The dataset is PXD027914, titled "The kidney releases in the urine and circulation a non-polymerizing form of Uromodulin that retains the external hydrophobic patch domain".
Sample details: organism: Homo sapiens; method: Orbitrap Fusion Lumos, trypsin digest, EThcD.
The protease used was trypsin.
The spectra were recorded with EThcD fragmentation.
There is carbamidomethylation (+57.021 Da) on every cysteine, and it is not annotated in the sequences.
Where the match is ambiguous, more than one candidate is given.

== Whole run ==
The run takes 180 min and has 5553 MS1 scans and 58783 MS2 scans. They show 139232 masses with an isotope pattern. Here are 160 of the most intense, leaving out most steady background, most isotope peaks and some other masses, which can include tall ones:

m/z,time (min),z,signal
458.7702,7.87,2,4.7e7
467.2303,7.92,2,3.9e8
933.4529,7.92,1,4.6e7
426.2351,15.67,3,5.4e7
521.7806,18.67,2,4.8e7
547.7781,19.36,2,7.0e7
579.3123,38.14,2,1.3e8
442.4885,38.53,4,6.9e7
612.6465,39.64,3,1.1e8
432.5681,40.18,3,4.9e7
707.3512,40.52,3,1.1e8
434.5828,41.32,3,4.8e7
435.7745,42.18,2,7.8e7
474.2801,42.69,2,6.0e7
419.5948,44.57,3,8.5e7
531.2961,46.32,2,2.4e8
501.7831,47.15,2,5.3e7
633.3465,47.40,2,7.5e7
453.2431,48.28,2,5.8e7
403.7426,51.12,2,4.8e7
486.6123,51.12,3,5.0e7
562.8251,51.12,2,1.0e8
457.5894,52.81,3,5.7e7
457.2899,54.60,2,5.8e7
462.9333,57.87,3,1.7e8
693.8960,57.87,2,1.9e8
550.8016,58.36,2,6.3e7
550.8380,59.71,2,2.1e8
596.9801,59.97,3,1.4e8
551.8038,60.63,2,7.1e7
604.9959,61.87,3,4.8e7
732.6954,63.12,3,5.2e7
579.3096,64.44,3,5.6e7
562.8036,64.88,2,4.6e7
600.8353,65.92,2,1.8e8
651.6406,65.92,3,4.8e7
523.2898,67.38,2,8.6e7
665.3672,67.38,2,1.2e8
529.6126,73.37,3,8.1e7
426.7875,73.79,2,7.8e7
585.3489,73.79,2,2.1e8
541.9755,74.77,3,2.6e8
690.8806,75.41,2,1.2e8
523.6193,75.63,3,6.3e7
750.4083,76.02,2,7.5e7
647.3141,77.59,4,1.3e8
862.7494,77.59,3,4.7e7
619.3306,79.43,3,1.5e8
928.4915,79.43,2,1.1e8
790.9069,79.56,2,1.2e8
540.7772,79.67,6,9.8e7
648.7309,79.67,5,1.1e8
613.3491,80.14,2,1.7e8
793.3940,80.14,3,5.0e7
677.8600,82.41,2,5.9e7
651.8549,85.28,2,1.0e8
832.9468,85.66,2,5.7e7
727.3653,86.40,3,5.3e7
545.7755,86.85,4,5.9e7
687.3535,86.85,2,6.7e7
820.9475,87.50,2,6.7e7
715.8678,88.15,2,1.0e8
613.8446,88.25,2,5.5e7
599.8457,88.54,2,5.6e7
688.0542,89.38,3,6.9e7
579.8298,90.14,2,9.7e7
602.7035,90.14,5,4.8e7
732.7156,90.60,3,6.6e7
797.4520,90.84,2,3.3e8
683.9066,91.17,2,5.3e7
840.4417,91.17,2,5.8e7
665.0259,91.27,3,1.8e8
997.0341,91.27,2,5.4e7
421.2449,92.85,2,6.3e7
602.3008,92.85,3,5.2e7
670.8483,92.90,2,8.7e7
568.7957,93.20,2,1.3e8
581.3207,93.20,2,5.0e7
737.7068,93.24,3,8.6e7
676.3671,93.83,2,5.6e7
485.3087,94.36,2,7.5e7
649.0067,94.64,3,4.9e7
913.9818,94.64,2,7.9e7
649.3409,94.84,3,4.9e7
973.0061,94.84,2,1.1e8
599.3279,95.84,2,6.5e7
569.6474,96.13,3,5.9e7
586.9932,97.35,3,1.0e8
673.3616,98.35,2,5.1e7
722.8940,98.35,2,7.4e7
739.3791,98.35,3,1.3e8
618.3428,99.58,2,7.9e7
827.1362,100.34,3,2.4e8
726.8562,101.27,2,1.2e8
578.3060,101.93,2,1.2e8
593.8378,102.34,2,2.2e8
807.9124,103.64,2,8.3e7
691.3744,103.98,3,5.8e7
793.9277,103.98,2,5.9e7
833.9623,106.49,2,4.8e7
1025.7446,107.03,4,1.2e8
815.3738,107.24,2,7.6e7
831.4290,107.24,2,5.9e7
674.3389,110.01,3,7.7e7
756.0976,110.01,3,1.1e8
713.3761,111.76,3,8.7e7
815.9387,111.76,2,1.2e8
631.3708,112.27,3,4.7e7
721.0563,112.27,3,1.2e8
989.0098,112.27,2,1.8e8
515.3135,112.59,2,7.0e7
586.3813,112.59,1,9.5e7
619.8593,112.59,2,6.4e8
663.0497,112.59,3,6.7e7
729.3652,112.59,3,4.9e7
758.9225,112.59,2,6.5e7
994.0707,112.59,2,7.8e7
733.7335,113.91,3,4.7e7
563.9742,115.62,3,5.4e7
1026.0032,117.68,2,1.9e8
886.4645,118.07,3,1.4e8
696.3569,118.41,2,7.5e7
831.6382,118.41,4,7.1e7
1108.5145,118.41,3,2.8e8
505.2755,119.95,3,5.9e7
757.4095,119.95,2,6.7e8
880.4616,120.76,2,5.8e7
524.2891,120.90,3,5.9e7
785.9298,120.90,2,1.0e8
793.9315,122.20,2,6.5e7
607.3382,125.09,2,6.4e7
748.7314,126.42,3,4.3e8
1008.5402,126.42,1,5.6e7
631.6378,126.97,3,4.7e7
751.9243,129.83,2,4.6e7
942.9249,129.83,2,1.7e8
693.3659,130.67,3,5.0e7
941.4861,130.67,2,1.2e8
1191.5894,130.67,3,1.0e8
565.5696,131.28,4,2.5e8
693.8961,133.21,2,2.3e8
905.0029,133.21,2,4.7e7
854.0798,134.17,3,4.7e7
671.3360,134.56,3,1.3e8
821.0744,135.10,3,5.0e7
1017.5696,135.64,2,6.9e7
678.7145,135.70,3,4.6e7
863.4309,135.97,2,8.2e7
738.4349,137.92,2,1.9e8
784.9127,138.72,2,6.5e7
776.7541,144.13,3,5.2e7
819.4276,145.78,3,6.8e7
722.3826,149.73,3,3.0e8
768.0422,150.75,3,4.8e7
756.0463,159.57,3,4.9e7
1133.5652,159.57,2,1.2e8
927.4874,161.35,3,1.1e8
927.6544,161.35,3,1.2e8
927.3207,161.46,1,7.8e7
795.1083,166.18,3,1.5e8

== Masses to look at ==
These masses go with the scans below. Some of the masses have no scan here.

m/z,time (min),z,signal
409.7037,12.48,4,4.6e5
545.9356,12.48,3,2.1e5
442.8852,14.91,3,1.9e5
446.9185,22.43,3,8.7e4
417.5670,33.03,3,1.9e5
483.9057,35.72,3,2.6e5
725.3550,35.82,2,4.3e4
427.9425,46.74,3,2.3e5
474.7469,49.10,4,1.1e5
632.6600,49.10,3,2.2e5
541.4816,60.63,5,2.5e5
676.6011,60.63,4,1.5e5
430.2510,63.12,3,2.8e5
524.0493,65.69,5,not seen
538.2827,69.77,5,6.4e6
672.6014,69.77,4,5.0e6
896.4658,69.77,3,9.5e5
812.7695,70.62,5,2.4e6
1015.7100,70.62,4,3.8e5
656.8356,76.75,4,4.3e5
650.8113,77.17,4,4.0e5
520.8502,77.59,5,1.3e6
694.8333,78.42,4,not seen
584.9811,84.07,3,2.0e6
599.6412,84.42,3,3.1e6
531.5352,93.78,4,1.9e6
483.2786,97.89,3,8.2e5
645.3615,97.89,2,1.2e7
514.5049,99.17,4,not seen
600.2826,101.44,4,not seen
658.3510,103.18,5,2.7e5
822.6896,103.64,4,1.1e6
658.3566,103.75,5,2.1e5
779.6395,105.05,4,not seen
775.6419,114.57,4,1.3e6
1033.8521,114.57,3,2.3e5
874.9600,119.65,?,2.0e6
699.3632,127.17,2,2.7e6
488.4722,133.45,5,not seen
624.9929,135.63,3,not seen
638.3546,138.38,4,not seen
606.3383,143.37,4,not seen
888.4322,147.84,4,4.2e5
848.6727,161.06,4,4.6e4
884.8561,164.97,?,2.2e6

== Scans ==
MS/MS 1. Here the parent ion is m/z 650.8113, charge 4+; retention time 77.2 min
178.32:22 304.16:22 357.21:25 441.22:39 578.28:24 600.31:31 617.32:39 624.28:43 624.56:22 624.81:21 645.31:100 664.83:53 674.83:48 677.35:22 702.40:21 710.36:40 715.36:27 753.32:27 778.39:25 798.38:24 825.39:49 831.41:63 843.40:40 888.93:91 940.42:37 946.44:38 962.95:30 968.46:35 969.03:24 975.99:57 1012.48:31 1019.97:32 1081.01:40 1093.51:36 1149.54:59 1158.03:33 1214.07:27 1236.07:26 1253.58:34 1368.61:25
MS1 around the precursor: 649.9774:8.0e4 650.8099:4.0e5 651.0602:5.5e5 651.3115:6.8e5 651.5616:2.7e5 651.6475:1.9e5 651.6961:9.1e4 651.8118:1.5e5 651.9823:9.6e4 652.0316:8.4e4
Ion assignments: z6 (710.36); z7 +D (825.39); z8 +D (940.42); z11 +ALE (1253.58); z12 +D (1368.61); z14++ +AR (798.38); z17++ +TMP (962.95); z18++ +V (1012.48); z19++ +H (1081.01); z20++ +H (1149.54); c3 +GTQ (304.16); c4 +H (441.22); c5 +H (578.28); c6 +V (677.35); c7 +T (778.39); c11++ (617.32); c12++ +D (674.83); c15++ +ALE (831.41); c16++ +D (888.93); c17++ +D (946.44); c18++ +F (1019.97); c19++ +F (1093.51); c20++ +E (1158.03); c22++ +VG (1236.07)
Assignment: GTQHHVTMPARDALEDDFFEVGK
ID confidence: very high, 99%

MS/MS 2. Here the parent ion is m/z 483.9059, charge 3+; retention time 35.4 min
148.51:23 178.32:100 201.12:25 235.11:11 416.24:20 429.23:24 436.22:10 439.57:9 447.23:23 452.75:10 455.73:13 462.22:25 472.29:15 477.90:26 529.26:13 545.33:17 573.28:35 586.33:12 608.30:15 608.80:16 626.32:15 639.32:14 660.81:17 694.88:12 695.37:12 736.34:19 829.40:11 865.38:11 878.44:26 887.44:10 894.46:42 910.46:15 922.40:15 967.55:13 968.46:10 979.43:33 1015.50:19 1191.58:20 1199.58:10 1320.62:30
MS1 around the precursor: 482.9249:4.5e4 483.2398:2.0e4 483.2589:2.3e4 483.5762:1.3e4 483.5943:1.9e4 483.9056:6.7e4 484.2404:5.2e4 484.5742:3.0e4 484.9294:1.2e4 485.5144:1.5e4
Ion assignments: y5 (545.33); y11++ (608.30); z4 (472.29); z6 +GG (586.33); z8 +YE (878.44); z9 +H (1015.50); z11 +SP (1199.58); b2 +YA (235.11); c4 (436.22); c5 +H (573.28); c6 +Y (736.34); c7 +E (865.38); c8 +G (922.40); c9 +G (979.43); c11 +LV (1191.58); c12 +E (1320.62); c12++ (660.81); p-H2O+++ (477.90); y11++ M+1 (608.80)
Assignment: YASPHYEGGLVEK
ID confidence: very high, 99%

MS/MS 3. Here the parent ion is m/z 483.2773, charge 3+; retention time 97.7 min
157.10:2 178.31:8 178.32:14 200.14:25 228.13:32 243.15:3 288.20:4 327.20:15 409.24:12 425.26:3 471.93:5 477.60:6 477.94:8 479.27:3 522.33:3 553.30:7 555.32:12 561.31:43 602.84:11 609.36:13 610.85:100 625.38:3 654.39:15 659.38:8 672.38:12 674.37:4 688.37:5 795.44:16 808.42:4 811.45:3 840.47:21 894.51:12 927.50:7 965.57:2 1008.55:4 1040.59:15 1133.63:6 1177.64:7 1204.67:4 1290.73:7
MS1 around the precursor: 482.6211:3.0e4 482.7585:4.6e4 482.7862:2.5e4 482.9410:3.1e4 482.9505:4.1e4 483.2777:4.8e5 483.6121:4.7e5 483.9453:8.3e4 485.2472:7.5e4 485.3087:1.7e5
Ion assignments: y2 +IR (288.20); y3 +H (425.26); y5 +SL (625.38); y6 +W (811.45); y9++ +PNV (561.31); y10++ +V (610.85); z3 +HIR (409.24); z4 +L (522.33); z5 +S (609.36); z6 +W (795.44); z7 +V (894.51); z8 +N (1008.55); z10 +VP (1204.67); z10++ (602.84); z11++ +I (659.38); b2 +NI (228.13); b3 +V (327.20); c5 (555.32); c6 +V (654.39); c7 +W (840.47); c8 +S (927.50); c9 +L (1040.59); c10 +H (1177.64); c11 +I (1290.73); a2 (200.14); p-NH3+++ (477.60); p-NH3+++ M+1 (477.94)
Assignment: NIVPNVWSLHIR
ID confidence: very high, 99%

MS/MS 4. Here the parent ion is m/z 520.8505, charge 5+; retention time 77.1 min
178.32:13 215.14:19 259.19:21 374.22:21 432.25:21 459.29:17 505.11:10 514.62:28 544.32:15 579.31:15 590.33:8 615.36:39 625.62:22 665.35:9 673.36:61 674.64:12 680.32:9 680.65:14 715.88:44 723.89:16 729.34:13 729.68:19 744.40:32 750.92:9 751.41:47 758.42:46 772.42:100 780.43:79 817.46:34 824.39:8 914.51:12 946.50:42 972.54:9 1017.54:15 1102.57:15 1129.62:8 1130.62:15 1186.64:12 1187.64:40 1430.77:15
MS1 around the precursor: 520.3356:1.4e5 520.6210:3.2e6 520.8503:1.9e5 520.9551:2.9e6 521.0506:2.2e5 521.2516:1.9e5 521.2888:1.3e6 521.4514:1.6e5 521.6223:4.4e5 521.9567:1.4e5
Ion assignments: y4 (432.25); y5 +F (579.31); b17+++ (625.62); b18+++ +F (674.64); c18+++ (680.32); c19+++ +F (729.34); c22+++ +EVG (824.39); c18+++ M+1 (680.65); c19+++ M+1 (729.68)
Assignment: GTQHHVTMPARDALEDDFFEVGK
ID confidence: low, 60%

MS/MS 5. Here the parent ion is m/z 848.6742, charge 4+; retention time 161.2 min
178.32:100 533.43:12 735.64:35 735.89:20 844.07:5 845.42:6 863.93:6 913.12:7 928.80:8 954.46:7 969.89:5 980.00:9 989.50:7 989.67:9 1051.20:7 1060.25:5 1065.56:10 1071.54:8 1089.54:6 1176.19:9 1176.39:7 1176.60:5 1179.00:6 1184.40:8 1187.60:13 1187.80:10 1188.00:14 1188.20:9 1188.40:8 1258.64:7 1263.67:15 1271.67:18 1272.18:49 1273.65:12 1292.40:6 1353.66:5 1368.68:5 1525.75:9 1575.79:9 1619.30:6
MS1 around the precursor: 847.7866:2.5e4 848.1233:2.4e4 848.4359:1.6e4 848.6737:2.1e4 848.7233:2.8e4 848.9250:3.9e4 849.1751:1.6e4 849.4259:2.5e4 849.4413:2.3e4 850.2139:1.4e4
Ion assignments: y16++ (863.93); y26++ (1368.68); z14 (1525.75)
Assignment: LNWLEPGDIEEALNAANAIGDDRLQQQGQGR
ID confidence: low, 60%

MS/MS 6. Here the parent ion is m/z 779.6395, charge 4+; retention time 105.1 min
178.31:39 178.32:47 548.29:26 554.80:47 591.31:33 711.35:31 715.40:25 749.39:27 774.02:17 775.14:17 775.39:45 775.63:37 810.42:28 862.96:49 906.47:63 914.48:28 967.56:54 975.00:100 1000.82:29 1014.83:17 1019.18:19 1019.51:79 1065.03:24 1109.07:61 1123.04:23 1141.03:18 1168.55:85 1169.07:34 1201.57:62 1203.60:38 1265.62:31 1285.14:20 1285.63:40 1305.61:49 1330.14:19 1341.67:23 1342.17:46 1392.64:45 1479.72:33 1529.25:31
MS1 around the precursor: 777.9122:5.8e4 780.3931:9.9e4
Ion assignments: y16++ (914.48); z5 (715.40); z13++ (749.39); z15++ +QV (862.96); z16++ +S (906.47); z17++ +H (975.00); z21++ (1203.60); z22++ +Y (1285.14); z23++ +L (1341.67); z26+++ +NGM(+15.99) (1000.82); c5 (548.29); c6 +Y (711.35); c7 +V (810.42); c10 +CTP (1168.55); c11 +H (1305.61); c12 +S (1392.64); c19++ (1065.03); c22++ +DTG (1201.57); c23++ +K (1265.62); c24++ +E (1330.14); c26++ +IW (1479.72); p-H2O++++ (775.14); p-NH3++++ (775.39); p-NH3++++ M+1 (775.63); z22++ M+1 (1285.63); z23++ M+1 (1342.17)
Assignment: VNGM(+15.99)LYVCTPHSQVIALDPDTGKEIWR
ID confidence: very high, 99%

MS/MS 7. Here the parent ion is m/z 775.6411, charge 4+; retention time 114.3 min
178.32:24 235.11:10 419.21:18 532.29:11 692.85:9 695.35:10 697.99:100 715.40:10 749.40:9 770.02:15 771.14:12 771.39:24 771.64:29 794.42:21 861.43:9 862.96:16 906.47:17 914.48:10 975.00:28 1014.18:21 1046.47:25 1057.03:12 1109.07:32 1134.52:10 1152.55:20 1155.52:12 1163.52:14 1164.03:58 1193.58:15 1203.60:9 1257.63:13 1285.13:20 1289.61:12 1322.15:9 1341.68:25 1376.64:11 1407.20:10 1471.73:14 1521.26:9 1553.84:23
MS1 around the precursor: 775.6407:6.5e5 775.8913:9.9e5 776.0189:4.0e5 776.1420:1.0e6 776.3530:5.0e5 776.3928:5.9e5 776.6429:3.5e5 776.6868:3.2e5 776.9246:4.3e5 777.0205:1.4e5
Compared with scan 6, this peptide measures about 15.99 Da lighter. Recurring here: that scan's z5, z13++, z15++, z16++, z17++, z21++, z22++ and z23++. Moved by the same mass: that scan's c5 to 532.29, c6 to 695.35, c7 to 794.42, c10 to 1152.55, c11 to 1289.61.
Ion assignments: y16++ (914.48); z5 (715.40); z12++ (692.85); z13++ +I (749.40); z15++ +QV (862.96); z16++ +S (906.47); z17++ +H (975.00); z21++ (1203.60); z22++ +Y (1285.13); z23++ +L (1341.68); z24++ +M (1407.20); c4 (419.21); c5 +L (532.29); c6 +Y (695.35); c7 +V (794.42); c10 +CTP (1152.55); c11 +H (1289.61); c12 +S (1376.64); c19++ (1057.03); c22++ +DTG (1193.58); c23++ +K (1257.63); c24++ +E (1322.15); c26++ +IW (1471.73); p-H2O++++ (771.14); p-NH3++++ (771.39); p-NH3++++ M+1 (771.64)
Assignment: VNGMLYVCTPHSQVIALDPDTGKEIWR
ID confidence: very high, 99%

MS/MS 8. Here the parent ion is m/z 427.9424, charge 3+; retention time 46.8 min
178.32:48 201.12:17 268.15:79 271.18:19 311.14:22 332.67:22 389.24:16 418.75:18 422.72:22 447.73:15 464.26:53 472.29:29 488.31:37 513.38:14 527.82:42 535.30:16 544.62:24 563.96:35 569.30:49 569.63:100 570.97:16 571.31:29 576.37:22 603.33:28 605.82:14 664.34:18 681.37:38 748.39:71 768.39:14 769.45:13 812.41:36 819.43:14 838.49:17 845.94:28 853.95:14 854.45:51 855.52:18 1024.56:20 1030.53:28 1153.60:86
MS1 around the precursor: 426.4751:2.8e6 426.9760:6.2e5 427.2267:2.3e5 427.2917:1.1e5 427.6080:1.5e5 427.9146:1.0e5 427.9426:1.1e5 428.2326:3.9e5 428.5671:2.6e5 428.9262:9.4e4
Ion assignments: no assignments
Assignment: unassigned

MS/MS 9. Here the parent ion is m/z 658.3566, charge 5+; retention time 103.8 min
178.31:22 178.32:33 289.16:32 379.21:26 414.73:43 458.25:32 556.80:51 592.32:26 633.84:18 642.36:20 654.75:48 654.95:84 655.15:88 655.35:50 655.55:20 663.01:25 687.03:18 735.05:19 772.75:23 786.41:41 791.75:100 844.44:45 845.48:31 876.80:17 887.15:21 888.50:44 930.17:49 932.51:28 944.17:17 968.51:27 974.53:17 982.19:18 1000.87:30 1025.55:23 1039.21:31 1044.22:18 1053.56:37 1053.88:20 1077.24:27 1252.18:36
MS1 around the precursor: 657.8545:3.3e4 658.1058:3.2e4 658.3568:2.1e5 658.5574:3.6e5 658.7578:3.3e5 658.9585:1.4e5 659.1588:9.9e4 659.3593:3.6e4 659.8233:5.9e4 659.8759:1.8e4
Ion assignments: y20+++ (735.05); y21+++ +L (772.75); y22+++ +G (791.75); y24+++ +AS (844.44); z9++ (556.80); z10++ +A (592.32); z19+++ (687.03); z25+++ (876.80); z27+++ +TT (944.17); z29+++ +GI (1000.87); z30+++ +D (1039.21); b7++ (379.21); b8++ +A (414.73); b9++ +S (458.25); c2 +RD (289.16); c8 (845.48); c9 +S (932.51); c19++ (974.53); c21++ +TG (1053.56); c25++ (1252.18); c26+++ +R (887.15); c27+++ +E (930.17); c28+++ +D (968.51); c30+++ +QV (1044.22); p-H2O^5 (654.75); p-NH3^5 (654.95); p-NH3^5 M+1 (655.15); p-NH3^5 M+2 (655.35); p-NH3^5 M+3 (655.55)
Assignment: RDGITTLASGLQFEVLTAGTGAKPTREDQVR
ID confidence: high, 90%

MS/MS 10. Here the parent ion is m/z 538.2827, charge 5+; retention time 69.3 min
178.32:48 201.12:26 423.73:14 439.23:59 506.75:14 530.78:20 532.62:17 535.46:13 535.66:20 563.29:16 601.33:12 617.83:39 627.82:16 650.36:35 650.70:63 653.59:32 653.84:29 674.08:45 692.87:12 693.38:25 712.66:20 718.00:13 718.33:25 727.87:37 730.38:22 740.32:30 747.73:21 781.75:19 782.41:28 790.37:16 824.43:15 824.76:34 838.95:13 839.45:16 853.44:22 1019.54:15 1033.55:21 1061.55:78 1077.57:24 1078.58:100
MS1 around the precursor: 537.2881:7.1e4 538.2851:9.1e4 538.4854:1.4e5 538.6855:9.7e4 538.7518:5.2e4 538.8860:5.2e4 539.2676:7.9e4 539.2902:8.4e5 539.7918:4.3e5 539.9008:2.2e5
Ion assignments: z6 (740.32); z10++ (617.83); z13++ +EVT (782.41); z14++ +L (838.95); c9++ (506.75); c10++ +L (563.29); c11++ +E (627.82); c13++ +VT (727.87); c17+++ (650.36); c18+++ +E (693.38); c19+++ +Y (747.73); c21+++ +TE (824.43); c22+++ +S (853.44); c17+++ M+1 (650.70); c21+++ M+1 (824.76); z14++ M+1 (839.45)
Assignment: MQVNISGHQLEVTKPLREYTESK
ID confidence: high, 90%

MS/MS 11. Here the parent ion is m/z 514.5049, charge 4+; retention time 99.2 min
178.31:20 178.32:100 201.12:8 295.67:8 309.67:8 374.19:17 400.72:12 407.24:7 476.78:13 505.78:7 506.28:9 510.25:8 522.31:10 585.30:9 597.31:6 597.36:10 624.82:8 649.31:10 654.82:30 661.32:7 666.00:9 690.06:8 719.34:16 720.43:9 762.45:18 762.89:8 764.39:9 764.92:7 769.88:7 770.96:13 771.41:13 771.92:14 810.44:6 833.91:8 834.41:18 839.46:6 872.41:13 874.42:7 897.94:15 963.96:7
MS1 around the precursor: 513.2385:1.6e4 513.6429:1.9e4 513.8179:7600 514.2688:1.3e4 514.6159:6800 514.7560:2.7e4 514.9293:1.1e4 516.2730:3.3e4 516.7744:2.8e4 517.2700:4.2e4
Ion assignments: y9++ (597.31); y10++ +D (654.82); y11++ +E (719.34); z7 (874.42); z16+++ (661.32); b6++ (309.67); b7++ +E (374.19); c4 (407.24); c7 +DLE (764.39); c11++ (649.31); c13++ +QL (769.88); c14++ +Q (833.91); c15++ +Q (897.94); p-NH3++++ (510.25)
Assignment: GKGFDLEDFRDQLQQMK
ID confidence: very high, 99%

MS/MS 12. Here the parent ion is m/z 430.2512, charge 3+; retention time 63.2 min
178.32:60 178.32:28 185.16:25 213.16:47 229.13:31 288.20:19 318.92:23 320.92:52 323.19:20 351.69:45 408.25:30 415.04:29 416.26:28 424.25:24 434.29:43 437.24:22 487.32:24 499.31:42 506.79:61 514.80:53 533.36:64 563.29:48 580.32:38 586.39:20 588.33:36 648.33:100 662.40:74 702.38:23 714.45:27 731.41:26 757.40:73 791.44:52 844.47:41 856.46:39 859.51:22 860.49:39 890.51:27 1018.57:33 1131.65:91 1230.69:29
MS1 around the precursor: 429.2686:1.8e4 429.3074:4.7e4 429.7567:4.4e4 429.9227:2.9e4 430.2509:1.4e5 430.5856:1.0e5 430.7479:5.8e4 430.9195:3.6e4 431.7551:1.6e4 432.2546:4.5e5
Ion assignments: y2 +LR (288.20); y3 +Q (416.26); y8++ (514.80); y9++ +F (588.33); z4 (499.31); z6 +EE (757.40); z7 +V (856.46); z8++ +R (506.79); z9++ +F (580.32); b5++ (323.19); b7++ +EV (437.24); c3 +LFR (434.29); c4 +V (533.36); c5 +E (662.40); c6 +E (791.44); c7 +V (890.51); c8 +Q (1018.57); c9 +L (1131.65); p-H2O+++ (424.25)
Assignment: LFRVEEVQLR
ID confidence: very high, 99%

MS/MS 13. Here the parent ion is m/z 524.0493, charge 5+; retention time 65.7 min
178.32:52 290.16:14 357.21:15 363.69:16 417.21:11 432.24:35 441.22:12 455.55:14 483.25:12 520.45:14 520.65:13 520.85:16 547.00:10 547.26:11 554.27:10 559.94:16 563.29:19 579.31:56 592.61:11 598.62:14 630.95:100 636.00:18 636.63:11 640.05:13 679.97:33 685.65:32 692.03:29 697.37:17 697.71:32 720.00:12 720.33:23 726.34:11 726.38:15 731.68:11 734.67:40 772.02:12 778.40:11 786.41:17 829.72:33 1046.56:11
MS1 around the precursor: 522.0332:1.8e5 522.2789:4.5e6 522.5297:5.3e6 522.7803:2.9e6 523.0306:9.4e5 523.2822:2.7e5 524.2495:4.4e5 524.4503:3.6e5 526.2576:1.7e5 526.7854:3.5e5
Ion assignments: y4 (432.24); y5 +F (579.31); y5++ (290.16); y6 +F (726.38); y6++ (363.69); y19+++ (731.68); z5 (563.29); z19+++ (726.34); b15+++ (554.27); b16+++ +D (592.61); b17+++ +D (630.95); b18+++ +F (679.97); c4 (441.22); c7 +HVT (778.40); c10++ +M(+15.99)PA (547.26); c11+++ +R (417.21); c12+++ +D (455.55); c15+++ +ALE (559.94); c17+++ +DD (636.63); c18+++ +F (685.65); c19+++ +F (734.67); c22+++ +EVG (829.72); p-H2O^5 (520.45); p-NH3^5 (520.65); p-NH3^5 M+1 (520.85)
Assignment: GTQHHVTM(+15.99)PARDALEDDFFEVGK
ID confidence: high, 90%

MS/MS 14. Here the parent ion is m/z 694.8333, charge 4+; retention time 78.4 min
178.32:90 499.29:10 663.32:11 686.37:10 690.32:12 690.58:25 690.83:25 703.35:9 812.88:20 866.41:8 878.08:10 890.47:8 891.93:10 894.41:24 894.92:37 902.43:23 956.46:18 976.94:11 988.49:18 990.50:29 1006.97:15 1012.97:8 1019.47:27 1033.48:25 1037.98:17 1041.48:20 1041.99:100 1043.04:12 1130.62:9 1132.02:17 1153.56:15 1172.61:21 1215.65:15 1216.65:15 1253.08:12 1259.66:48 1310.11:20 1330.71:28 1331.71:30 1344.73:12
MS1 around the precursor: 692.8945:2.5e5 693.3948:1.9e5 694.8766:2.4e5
Ion assignments: y11++ (663.32); y15++ (902.43); z6 (703.35); z7 +Y (866.41); z14++ (812.88); z15++ +Y (894.41); z17++ +QP (1006.97); z23+++ (878.08); c9 (990.50); c10 +Y (1153.56); c16++ (891.93); c17++ +E (956.46); c18++ +Y (1037.98); c20++ +MG (1132.02); c23++ +KPM (1310.11); p-H2O++++ (690.32); p-NH3++++ (690.58); p-NH3++++ M+1 (690.83); z15++ M+1 (894.92)
Assignment: QQSISGFQPYVESKGEEYMGKPMR
ID confidence: high, 90%

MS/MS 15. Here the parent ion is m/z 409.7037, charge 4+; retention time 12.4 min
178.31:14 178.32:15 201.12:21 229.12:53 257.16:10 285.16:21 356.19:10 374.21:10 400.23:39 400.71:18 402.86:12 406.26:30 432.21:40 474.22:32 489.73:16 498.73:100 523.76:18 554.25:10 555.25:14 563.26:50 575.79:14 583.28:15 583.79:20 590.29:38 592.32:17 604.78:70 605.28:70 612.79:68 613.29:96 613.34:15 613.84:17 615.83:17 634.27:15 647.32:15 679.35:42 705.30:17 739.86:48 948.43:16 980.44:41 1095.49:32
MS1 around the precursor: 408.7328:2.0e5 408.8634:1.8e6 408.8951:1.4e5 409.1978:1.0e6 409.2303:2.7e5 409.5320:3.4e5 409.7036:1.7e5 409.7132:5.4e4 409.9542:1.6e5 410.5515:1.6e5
Ion assignments: y3 +AQR (374.21); y5 +SE (590.29); z9 (1095.49); b8++ (474.22); b9++ +V (523.76); c10++ (575.79); c13++ +EAQ (739.86)
Assignment: KTGHTYQMVSEAQR
ID confidence: high, 90%

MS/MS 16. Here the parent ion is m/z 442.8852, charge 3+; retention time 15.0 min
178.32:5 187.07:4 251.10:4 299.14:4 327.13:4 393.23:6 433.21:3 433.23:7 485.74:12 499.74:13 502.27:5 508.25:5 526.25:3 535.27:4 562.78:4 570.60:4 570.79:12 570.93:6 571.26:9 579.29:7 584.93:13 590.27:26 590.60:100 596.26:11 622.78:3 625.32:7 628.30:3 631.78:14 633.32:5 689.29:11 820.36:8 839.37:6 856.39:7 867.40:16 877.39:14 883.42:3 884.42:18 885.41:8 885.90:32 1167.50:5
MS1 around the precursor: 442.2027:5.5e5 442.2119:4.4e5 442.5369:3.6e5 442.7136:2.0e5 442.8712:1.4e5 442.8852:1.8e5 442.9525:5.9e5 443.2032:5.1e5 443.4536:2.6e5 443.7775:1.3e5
Ion assignments: y9++ (485.74); y10++ +V (535.27); y11++ +A (570.79); y12++ +D (628.30); z11++ (562.78); b2 +AD (187.07); y8-H2O (839.37); b10-NH3 (883.42)
Assignment: ADAVINAASSDHR
ID confidence: high, 90%

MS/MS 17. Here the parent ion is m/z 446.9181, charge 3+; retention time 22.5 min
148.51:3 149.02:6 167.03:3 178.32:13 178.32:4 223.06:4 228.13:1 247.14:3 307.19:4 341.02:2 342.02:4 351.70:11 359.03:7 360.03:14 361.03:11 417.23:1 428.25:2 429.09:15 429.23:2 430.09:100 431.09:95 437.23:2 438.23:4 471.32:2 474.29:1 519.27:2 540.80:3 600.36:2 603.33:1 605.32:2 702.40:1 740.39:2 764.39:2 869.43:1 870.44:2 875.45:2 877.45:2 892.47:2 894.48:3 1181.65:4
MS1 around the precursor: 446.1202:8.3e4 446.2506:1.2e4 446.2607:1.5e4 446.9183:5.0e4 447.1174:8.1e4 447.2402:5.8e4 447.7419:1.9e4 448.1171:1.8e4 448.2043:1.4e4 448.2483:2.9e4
Ion assignments: z4 (471.32); z5 +E (600.36); z9++ (540.80); z10++ +E (605.32); c6 (740.39); c7 +E (869.43); c10 +AIK (1181.65); c7 M+1 (870.44)
Assignment: LELEHTEAIKR
ID confidence: very low, 35%

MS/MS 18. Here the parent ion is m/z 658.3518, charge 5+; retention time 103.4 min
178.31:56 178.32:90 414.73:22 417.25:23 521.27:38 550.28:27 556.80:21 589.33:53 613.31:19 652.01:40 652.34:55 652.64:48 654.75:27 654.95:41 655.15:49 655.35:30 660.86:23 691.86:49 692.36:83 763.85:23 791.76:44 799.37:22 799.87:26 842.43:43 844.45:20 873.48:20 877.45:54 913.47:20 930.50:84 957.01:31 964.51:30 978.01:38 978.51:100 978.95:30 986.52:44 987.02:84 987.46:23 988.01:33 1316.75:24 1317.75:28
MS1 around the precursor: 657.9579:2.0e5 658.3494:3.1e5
Same precursor as scan 9 and at about the same time. Shared peaks include scan 9's b8++, y22+++, y24+++ and z9++.
Ion assignments: y18++ (964.51); y22+++ (791.76); y24+++ +AS (844.45); z9++ (556.80); b8++ (414.73); b19-H2O++ (957.01); p-H2O^5 (654.75); p-NH3^5 (654.95); p-NH3^5 M+1 (655.15); p-NH3^5 M+2 (655.35)
Assignment: RDGITTLASGLQFEVLTAGTGAKPTREDQVR
ID confidence: low, 60%
Likely also present: QNFPDVQVIGGNIATGAAAK [z=3] - y5 (417.25); y7 (589.33); y10 (873.48); y11 (930.50)

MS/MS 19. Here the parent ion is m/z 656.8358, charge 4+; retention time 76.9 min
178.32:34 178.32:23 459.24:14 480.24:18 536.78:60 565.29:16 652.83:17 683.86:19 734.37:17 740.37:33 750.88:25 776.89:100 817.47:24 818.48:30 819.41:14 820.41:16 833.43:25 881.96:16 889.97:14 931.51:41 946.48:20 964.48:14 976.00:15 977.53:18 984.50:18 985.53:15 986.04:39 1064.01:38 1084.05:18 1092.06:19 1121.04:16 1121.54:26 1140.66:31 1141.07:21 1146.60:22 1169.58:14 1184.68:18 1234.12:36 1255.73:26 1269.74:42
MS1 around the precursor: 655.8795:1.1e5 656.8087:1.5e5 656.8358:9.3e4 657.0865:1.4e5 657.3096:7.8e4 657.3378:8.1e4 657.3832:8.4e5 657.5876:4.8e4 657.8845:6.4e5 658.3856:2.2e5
Ion assignments: y12++ (683.86); y14++ +GE (776.89); y15++ +I (833.43); y16++ +L (889.97); y19++ +QFE (1092.06); z13++ (740.37); z16++ +LIG (881.96); z17++ +E (946.48); z19++ +QF (1084.05); z20++ +N (1141.07); z21++ +G (1169.58); b8++ (480.24); b9++ +I (536.78); b10++ +G (565.29); c4 (459.24); c6 +QF (734.37); c10 (1146.60); c13++ +EPQ (750.88); c14++ +H (819.41); c19++ (1064.01); c20++ +N (1121.04); c22++ +LL (1234.12); c20++ M+1 (1121.54)
Assignment: NRGNQFELIGEPQHTTSAENLLR
ID confidence: very high, 99%

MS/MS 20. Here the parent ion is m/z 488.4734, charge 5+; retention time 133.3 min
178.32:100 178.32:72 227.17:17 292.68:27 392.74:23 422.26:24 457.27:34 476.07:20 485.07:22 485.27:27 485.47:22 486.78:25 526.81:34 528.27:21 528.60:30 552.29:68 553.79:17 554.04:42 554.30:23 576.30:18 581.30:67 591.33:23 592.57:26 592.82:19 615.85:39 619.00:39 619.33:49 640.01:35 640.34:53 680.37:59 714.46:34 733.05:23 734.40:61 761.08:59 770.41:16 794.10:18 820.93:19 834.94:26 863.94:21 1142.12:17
Ion assignments: y10++ (615.85); y11++ +E (680.37); y14+++ +GTH (552.29); y15+++ +S (581.30); y16+++ +I (619.00); z7++ (422.26); z8++ +E (486.78); z20+++ (770.41); b2 +IL (227.17); c6 (714.46); c13++ (734.40); c17+++ (640.01); c20+++ +LIH (761.08); p-NH3^5 (485.07); p-NH3^5 M+1 (485.27); p-NH3^5 M+2 (485.47); y16+++ M+1 (619.33); c17+++ M+1 (640.34)
Assignment: ILLPM(+15.99)ISGTHELEEALHLIHR
ID confidence: low, 45%
Also possible: ILLPM(+15.99)ISGTHELEEALHLLHR (low, 45%)

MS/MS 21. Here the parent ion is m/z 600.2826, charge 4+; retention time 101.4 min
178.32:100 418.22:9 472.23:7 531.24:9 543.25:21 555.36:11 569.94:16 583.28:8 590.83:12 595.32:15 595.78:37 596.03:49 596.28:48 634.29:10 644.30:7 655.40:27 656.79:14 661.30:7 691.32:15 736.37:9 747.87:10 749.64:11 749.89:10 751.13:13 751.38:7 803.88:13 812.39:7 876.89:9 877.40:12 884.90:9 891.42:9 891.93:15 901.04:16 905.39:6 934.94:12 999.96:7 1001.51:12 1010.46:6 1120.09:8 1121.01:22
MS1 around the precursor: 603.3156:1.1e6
Ion assignments: y3 +WGR (418.22); y5 +SE (634.29); y6 +G (691.32); y11++ (656.79); y15++ (884.90); z4 (531.24); z8 (905.39); z15++ (876.89); b13++ (803.88); b14+++ +T (569.94); c12++ (747.87); c13++ +E (812.39); c15++ +TG (891.42); c16++ +S (934.94); c19++ +EWG (1121.01); p-H2O++++ (595.78); p-NH3++++ (596.03); p-NH3++++ M+1 (596.28); z15++ M+1 (877.40); c15++ M+1 (891.93)
Assignment: NHLQHVLDEYVEETGSEWGR
ID confidence: high, 90%

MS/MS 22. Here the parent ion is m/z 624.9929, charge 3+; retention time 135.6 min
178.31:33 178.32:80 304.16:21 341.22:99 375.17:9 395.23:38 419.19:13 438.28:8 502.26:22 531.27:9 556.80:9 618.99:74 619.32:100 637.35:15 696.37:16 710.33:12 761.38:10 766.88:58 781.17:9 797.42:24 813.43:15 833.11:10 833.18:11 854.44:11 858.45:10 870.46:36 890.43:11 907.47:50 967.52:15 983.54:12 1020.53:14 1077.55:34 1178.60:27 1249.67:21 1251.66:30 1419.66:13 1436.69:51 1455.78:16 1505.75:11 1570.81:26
Ion assignments: y3 +PPK (341.22); y7 (813.43); y8 +G (870.46); y9 +L (983.54); y10++ +E (556.80); z4 (438.28); z6 +EE (696.37); z7 +T (797.42); z8 +G (854.44); z9 +L (967.52); z13 (1455.78); z14 +D (1570.81); b7 (761.38); b8 +E (890.43); b13 (1419.66); c3 +SAQ (304.16); c4 +D (419.19); c9 (1020.53); c10 +G (1077.55); c11 +T (1178.60); c13 +EE (1436.69); p-H2O+++ (618.99); p-H2O+++ M+1 (619.32)
Assignment: SAQDFLVELGTEELPPK
ID confidence: very high, 99%

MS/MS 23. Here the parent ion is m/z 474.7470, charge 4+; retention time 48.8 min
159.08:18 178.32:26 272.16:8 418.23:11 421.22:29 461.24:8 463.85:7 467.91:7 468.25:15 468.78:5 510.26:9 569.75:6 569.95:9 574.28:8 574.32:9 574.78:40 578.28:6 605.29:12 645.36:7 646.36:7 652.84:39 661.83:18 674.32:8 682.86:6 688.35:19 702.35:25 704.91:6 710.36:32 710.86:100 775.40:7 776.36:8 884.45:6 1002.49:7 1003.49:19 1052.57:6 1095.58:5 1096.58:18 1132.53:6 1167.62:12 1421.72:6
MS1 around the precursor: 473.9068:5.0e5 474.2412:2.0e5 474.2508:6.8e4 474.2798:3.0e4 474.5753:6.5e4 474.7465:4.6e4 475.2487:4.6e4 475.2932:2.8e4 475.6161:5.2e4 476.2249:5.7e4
Ion assignments: y5 (461.24); y6 +I (574.32); b11++ (605.29); b12++ +I (661.83); c10++ (578.28)
Assignment: KLEGCQHVADAIIAEGGK
ID confidence: high, 90%

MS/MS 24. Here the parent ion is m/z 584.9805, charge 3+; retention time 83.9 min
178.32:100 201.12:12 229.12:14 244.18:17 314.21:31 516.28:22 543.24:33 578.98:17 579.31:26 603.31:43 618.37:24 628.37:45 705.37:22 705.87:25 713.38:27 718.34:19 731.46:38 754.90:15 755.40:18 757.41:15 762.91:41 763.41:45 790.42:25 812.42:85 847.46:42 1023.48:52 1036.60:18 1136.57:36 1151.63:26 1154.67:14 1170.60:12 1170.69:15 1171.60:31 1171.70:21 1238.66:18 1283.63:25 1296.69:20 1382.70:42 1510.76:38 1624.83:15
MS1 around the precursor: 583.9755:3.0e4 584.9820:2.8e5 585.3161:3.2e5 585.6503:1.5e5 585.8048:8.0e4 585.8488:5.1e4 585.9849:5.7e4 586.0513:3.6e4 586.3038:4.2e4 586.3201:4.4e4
Ion assignments: y13++ (713.38); y14++ +V (762.91); z2 +LK (244.18); z5 +FVQ (618.37); z6 +L (731.46); z9 +AHP (1036.60); z10 +D (1151.63); z11 +S (1238.66); z13++ +NG (705.37); z14++ +V (754.90); b2 +ID (229.12); c5 (516.28); c6 +S (603.31); c7 +D (718.34); c10 +AHP (1023.48); c11 +L (1136.57); c12 +F (1283.63); c13 +V (1382.70); c14 +Q (1510.76); c15++ +L (812.42); z12+H (1296.69); z15+H (1624.83); a2 (201.12); p-H2O+++ (578.98); p-NH3+++ (579.31); z13++ M+1 (705.87); z14++ M+1 (755.40); y14++ M+1 (763.41)
Assignment: IDVNGSDAHPLFVQLK
ID confidence: very high, 99%

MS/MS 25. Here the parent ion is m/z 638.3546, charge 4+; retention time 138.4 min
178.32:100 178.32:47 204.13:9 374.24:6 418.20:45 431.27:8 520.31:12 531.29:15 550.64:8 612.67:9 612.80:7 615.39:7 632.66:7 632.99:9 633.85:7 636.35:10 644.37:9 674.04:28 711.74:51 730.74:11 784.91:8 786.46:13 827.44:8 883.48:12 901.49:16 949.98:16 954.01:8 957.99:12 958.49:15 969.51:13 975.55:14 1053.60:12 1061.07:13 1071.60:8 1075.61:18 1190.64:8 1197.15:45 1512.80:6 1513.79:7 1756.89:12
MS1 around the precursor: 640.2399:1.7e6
Ion assignments: y4 (418.20); y5 +I (531.29); y6 +L (644.37); y8 +WA (901.49); z14 (1512.80); z16++ +RP (883.48); z20++ (1061.07); b16+++ (550.64); b17+++ +W (612.67); b18++ +A (954.01); b18+++ (636.35); b19+++ +L (674.04); b20+++ +I (711.74); b21+++ +G (730.74); c4 (431.27); c6 +LA (615.39); c8 +NG (786.46); c10++ +RP (520.31); c20++ (1075.61); c23++ +GDA (1197.15); z14+H (1513.79); p-H2O++++ (633.85)
Assignment: RGLSLANGRPDLQASLWALIGDAR
ID confidence: high, 90%

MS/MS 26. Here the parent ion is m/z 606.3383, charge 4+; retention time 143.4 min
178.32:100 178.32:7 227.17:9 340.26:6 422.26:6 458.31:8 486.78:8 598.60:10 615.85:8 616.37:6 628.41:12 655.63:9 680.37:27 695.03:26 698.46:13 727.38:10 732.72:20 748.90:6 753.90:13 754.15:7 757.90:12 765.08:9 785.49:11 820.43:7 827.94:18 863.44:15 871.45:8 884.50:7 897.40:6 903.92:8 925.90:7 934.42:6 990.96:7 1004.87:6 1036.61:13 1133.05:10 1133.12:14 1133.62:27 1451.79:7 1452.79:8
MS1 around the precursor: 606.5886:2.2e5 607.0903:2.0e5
Ion assignments: y10++ (615.85); y11++ +E (680.37); y12++ +H (748.90); y14++ +GT (827.94); y15++ +S (871.45); y18+++ +PMI (695.03); y19+++ +L (732.72); z7++ (422.26); z8++ +E (486.78); z15++ (863.44); z19+++ (727.38); z20+++ +L (765.08); b2 +IL (227.17); b3 +L (340.26); c6 (698.46); c7 +S (785.49); c13 (1451.79); c20++ (1133.12); c20++ M+1 (1133.62); c13 M+1 (1452.79)
Assignment: ILLPMISGTHELEEALHLIHR
ID confidence: low, 50%
Also possible: ILLPMISGTHELEEALHLLHR (low, 50%)

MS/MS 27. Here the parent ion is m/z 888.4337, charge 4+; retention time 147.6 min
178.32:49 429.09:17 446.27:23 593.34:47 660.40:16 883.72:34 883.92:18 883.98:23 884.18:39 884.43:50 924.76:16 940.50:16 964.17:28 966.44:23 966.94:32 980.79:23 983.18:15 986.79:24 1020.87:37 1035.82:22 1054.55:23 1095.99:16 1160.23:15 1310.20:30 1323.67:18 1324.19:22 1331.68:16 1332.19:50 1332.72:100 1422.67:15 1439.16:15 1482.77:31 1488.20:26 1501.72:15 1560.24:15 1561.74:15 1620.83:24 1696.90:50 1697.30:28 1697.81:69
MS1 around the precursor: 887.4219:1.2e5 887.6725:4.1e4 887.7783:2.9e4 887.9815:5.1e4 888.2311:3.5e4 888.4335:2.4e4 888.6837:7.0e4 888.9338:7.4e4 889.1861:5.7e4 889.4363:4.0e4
Ion assignments: y4 (446.27); y5 +F (593.34); z18++ (966.44); z21++ +AGM (1095.99); b28+++ (924.76); b30+++ +SV (986.79); b31+++ +F (1035.82); c17 (1620.83); c30++ (1488.20); c31++ +F (1561.74); c34++ +GTL (1697.30); p-H2O++++ (883.92); p-NH3++++ (884.18); p-NH3++++ M+1 (884.43); z18++ M+1 (966.94); c34++ M+1 (1697.81)
Assignment: GITFDTGGISLKPGAGMDEMKYDMGGAASVFGTLR
ID confidence: low, 60%

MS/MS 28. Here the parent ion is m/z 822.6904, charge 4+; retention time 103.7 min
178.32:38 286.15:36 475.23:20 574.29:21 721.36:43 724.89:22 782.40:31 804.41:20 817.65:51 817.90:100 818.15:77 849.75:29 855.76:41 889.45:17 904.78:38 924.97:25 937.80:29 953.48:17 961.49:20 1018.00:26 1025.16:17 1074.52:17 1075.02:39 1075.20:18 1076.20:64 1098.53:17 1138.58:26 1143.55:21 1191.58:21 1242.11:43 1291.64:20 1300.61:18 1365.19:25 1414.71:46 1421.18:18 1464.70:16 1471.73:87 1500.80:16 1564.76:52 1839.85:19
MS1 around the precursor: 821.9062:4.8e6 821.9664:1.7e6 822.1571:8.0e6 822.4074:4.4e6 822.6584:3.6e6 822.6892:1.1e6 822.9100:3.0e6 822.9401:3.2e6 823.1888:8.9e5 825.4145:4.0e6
Ion assignments: z29++ (1500.80); b14-H2O (1471.73)
Assignment: RDGITTLASGLQFEVLTAGTGAKPTREDQVR
ID confidence: low, 40%

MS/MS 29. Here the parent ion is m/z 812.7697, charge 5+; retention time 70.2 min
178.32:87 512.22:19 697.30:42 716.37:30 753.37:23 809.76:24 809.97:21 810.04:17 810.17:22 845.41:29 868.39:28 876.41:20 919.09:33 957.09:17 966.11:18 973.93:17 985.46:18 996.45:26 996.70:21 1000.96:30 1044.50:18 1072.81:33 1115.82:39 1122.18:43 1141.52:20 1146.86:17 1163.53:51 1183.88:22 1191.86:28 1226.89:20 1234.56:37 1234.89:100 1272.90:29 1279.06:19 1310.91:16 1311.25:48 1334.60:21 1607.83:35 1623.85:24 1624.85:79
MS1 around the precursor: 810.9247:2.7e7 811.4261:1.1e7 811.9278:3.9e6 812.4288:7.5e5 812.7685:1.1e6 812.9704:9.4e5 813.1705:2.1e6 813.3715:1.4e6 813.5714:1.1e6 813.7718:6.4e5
Ion assignments: y15++ (876.41); y18++ +AKH (1044.50); z6 (716.37); z7 +E (845.41); z13++ (753.37); z15++ +DD (868.39); z26+++ (966.11); z31+++ (1122.18); z33+++ +QG (1183.88); z34+++ +E (1226.89); c4 (512.22); c6 +QG (697.30); c22++ (1163.53); c27+++ (957.09); c30+++ +AEF (1072.81); c31+++ +E (1115.82); c33+++ +EV (1191.86); c34+++ +K (1234.56); c35+++ +D (1272.90); c36+++ +N (1310.91); c34+++ M+1 (1234.89); c36+++ M+1 (1311.25)
Assignment: MYAEQGQPADGAAQQAEPEAKHDDVVDAEFEEVKDNK
ID confidence: high, 90%

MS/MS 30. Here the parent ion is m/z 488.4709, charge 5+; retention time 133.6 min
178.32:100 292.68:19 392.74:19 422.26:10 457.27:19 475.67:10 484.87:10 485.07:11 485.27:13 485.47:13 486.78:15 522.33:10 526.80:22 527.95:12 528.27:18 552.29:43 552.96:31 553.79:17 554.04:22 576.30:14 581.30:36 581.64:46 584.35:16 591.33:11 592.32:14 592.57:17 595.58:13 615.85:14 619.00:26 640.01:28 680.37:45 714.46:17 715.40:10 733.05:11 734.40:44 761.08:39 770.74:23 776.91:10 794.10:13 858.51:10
Ion assignments: y10++ (615.85); y11++ +E (680.37); y14+++ +GTH (552.29); y15+++ +S (581.30); y16+++ +I (619.00); z4 (522.33); z7++ +ALH (422.26); z8++ +E (486.78); z13+++ (527.95); b5 (584.35); c6 (714.46); c8 +SG (858.51); c13++ (734.40); c17+++ (640.01); c19+++ +LI (715.40); c20+++ +H (761.08); p-CH4SO^5 (475.67); p-H2O^5 (484.87); p-NH3^5 (485.07); p-NH3^5 M+1 (485.27); p-NH3^5 M+2 (485.47); y15+++ M+1 (581.64)
Assignment: ILLPM(+15.99)ISGTHELEEALHLIHR
ID confidence: low, 50%
Also possible: ILLPM(+15.99)ISGTHELEEALHLLHR (low, 50%)

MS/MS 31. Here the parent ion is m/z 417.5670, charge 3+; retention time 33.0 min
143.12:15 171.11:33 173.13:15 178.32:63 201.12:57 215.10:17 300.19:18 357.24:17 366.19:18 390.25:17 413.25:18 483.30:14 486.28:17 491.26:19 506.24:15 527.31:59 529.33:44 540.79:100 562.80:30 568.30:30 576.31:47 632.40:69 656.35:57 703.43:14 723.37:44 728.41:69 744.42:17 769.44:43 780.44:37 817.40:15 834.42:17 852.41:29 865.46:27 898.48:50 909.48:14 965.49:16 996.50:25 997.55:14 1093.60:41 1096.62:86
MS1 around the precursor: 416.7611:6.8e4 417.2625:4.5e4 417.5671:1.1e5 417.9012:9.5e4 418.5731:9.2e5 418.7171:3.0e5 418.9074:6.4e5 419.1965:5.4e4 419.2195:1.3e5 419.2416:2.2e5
Ion assignments: y8++ (491.26); y9++ +V (540.79); y10++ +A (576.31); z6 (723.37); z7 +E (852.41); z8 +L (965.49); z10++ +AV (568.30); b2 +VA (171.11); c5 (529.33); c7 +NH (780.44); c8 +E (909.48); c10 +LA (1093.60); a2 (143.12)
Assignment: VAVLENHELAR
ID confidence: very high, 99%

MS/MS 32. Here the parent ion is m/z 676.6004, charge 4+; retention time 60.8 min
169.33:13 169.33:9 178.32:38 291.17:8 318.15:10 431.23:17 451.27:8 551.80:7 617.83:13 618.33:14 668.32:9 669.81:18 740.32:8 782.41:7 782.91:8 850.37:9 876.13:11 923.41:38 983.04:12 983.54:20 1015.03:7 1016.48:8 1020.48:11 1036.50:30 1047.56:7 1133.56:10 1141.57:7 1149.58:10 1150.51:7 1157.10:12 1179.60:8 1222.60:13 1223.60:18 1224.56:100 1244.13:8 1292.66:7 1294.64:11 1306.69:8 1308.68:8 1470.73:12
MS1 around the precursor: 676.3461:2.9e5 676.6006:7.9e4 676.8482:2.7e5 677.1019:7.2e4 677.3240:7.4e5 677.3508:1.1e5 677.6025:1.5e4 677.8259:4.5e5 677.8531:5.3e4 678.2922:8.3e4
Against scan 10, this peptide measures about 16.00 Da heavier. Recurring here: scan 10's z6, z10++ and z13++.
Ion assignments: z6 (740.32); z10++ (617.83); z13++ +EVT (782.41); z20++ (1157.10); c10 (1141.57); c13 +EVT (1470.73); c17++ (983.04); c18++ +E (1047.56); c20++ +YT (1179.60); c21++ +E (1244.13); b12-NH3++ (668.32); z10++ M+1 (618.33); z13++ M+1 (782.91); c17++ M+1 (983.54)
Assignment: M(+15.99)QVNISGHQLEVTKPLREYTESK
ID confidence: high, 90%
Likely also present: GM(+15.99)ILGMEDTVSGK [z=2] - y3 (291.17); b3 (318.15); b4 (431.23); y9 (923.41); y10 (1036.50); y11 (1149.58); b11 (1150.51)

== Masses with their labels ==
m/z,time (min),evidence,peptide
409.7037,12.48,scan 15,KTGHTYQMVSEAQR
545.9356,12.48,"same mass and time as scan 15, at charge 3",KTGHTYQMVSEAQR
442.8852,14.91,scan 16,ADAVINAASSDHR
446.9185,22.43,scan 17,LELEHTEAIKR (only a guess)
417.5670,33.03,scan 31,VAVLENHELAR
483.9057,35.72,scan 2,YASPHYEGGLVEK
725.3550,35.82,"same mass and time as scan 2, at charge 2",YASPHYEGGLVEK
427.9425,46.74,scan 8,unknown
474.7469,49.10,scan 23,KLEGCQHVADAIIAEGGK
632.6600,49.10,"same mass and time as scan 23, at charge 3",KLEGCQHVADAIIAEGGK
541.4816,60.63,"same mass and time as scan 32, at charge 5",M(+15.99)QVNISGHQLEVTKPLREYTESK
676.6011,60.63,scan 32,M(+15.99)QVNISGHQLEVTKPLREYTESK
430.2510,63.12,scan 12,LFRVEEVQLR
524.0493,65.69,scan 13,GTQHHVTM(+15.99)PARDALEDDFFEVGK
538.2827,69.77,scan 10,MQVNISGHQLEVTKPLREYTESK
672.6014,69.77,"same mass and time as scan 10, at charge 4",MQVNISGHQLEVTKPLREYTESK
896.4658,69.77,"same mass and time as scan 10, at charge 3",MQVNISGHQLEVTKPLREYTESK
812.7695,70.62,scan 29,MYAEQGQPADGAAQQAEPEAKHDDVVDAEFEEVKDNK
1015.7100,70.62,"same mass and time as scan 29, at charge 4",MYAEQGQPADGAAQQAEPEAKHDDVVDAEFEEVKDNK
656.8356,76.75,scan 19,NRGNQFELIGEPQHTTSAENLLR
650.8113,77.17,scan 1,GTQHHVTMPARDALEDDFFEVGK
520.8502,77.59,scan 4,GTQHHVTMPARDALEDDFFEVGK (uncertain)
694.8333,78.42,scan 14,QQSISGFQPYVESKGEEYMGKPMR
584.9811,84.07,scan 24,IDVNGSDAHPLFVQLK
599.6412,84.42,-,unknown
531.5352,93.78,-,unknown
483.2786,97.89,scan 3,NIVPNVWSLHIR
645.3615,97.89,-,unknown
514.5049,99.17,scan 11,GKGFDLEDFRDQLQQMK
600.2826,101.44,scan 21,NHLQHVLDEYVEETGSEWGR
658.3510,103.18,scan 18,RDGITTLASGLQFEVLTAGTGAKPTREDQVR (uncertain)
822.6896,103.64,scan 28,RDGITTLASGLQFEVLTAGTGAKPTREDQVR (only a guess)
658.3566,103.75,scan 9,RDGITTLASGLQFEVLTAGTGAKPTREDQVR
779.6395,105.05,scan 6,VNGM(+15.99)LYVCTPHSQVIALDPDTGKEIWR
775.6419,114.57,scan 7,VNGMLYVCTPHSQVIALDPDTGKEIWR
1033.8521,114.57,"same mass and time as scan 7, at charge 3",VNGMLYVCTPHSQVIALDPDTGKEIWR
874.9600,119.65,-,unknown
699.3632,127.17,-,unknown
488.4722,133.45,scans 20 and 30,ILLPM(+15.99)ISGTHELEEALHLIHR (I or L uncertain)
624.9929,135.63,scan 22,SAQDFLVELGTEELPPK
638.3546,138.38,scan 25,RGLSLANGRPDLQASLWALIGDAR
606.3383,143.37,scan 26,ILLPMISGTHELEEALHLIHR (I or L uncertain)
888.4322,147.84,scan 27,GITFDTGGISLKPGAGMDEMKYDMGGAASVFGTLR (uncertain)
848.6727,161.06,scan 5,LNWLEPGDIEEALNAANAIGDDRLQQQGQGR (uncertain)
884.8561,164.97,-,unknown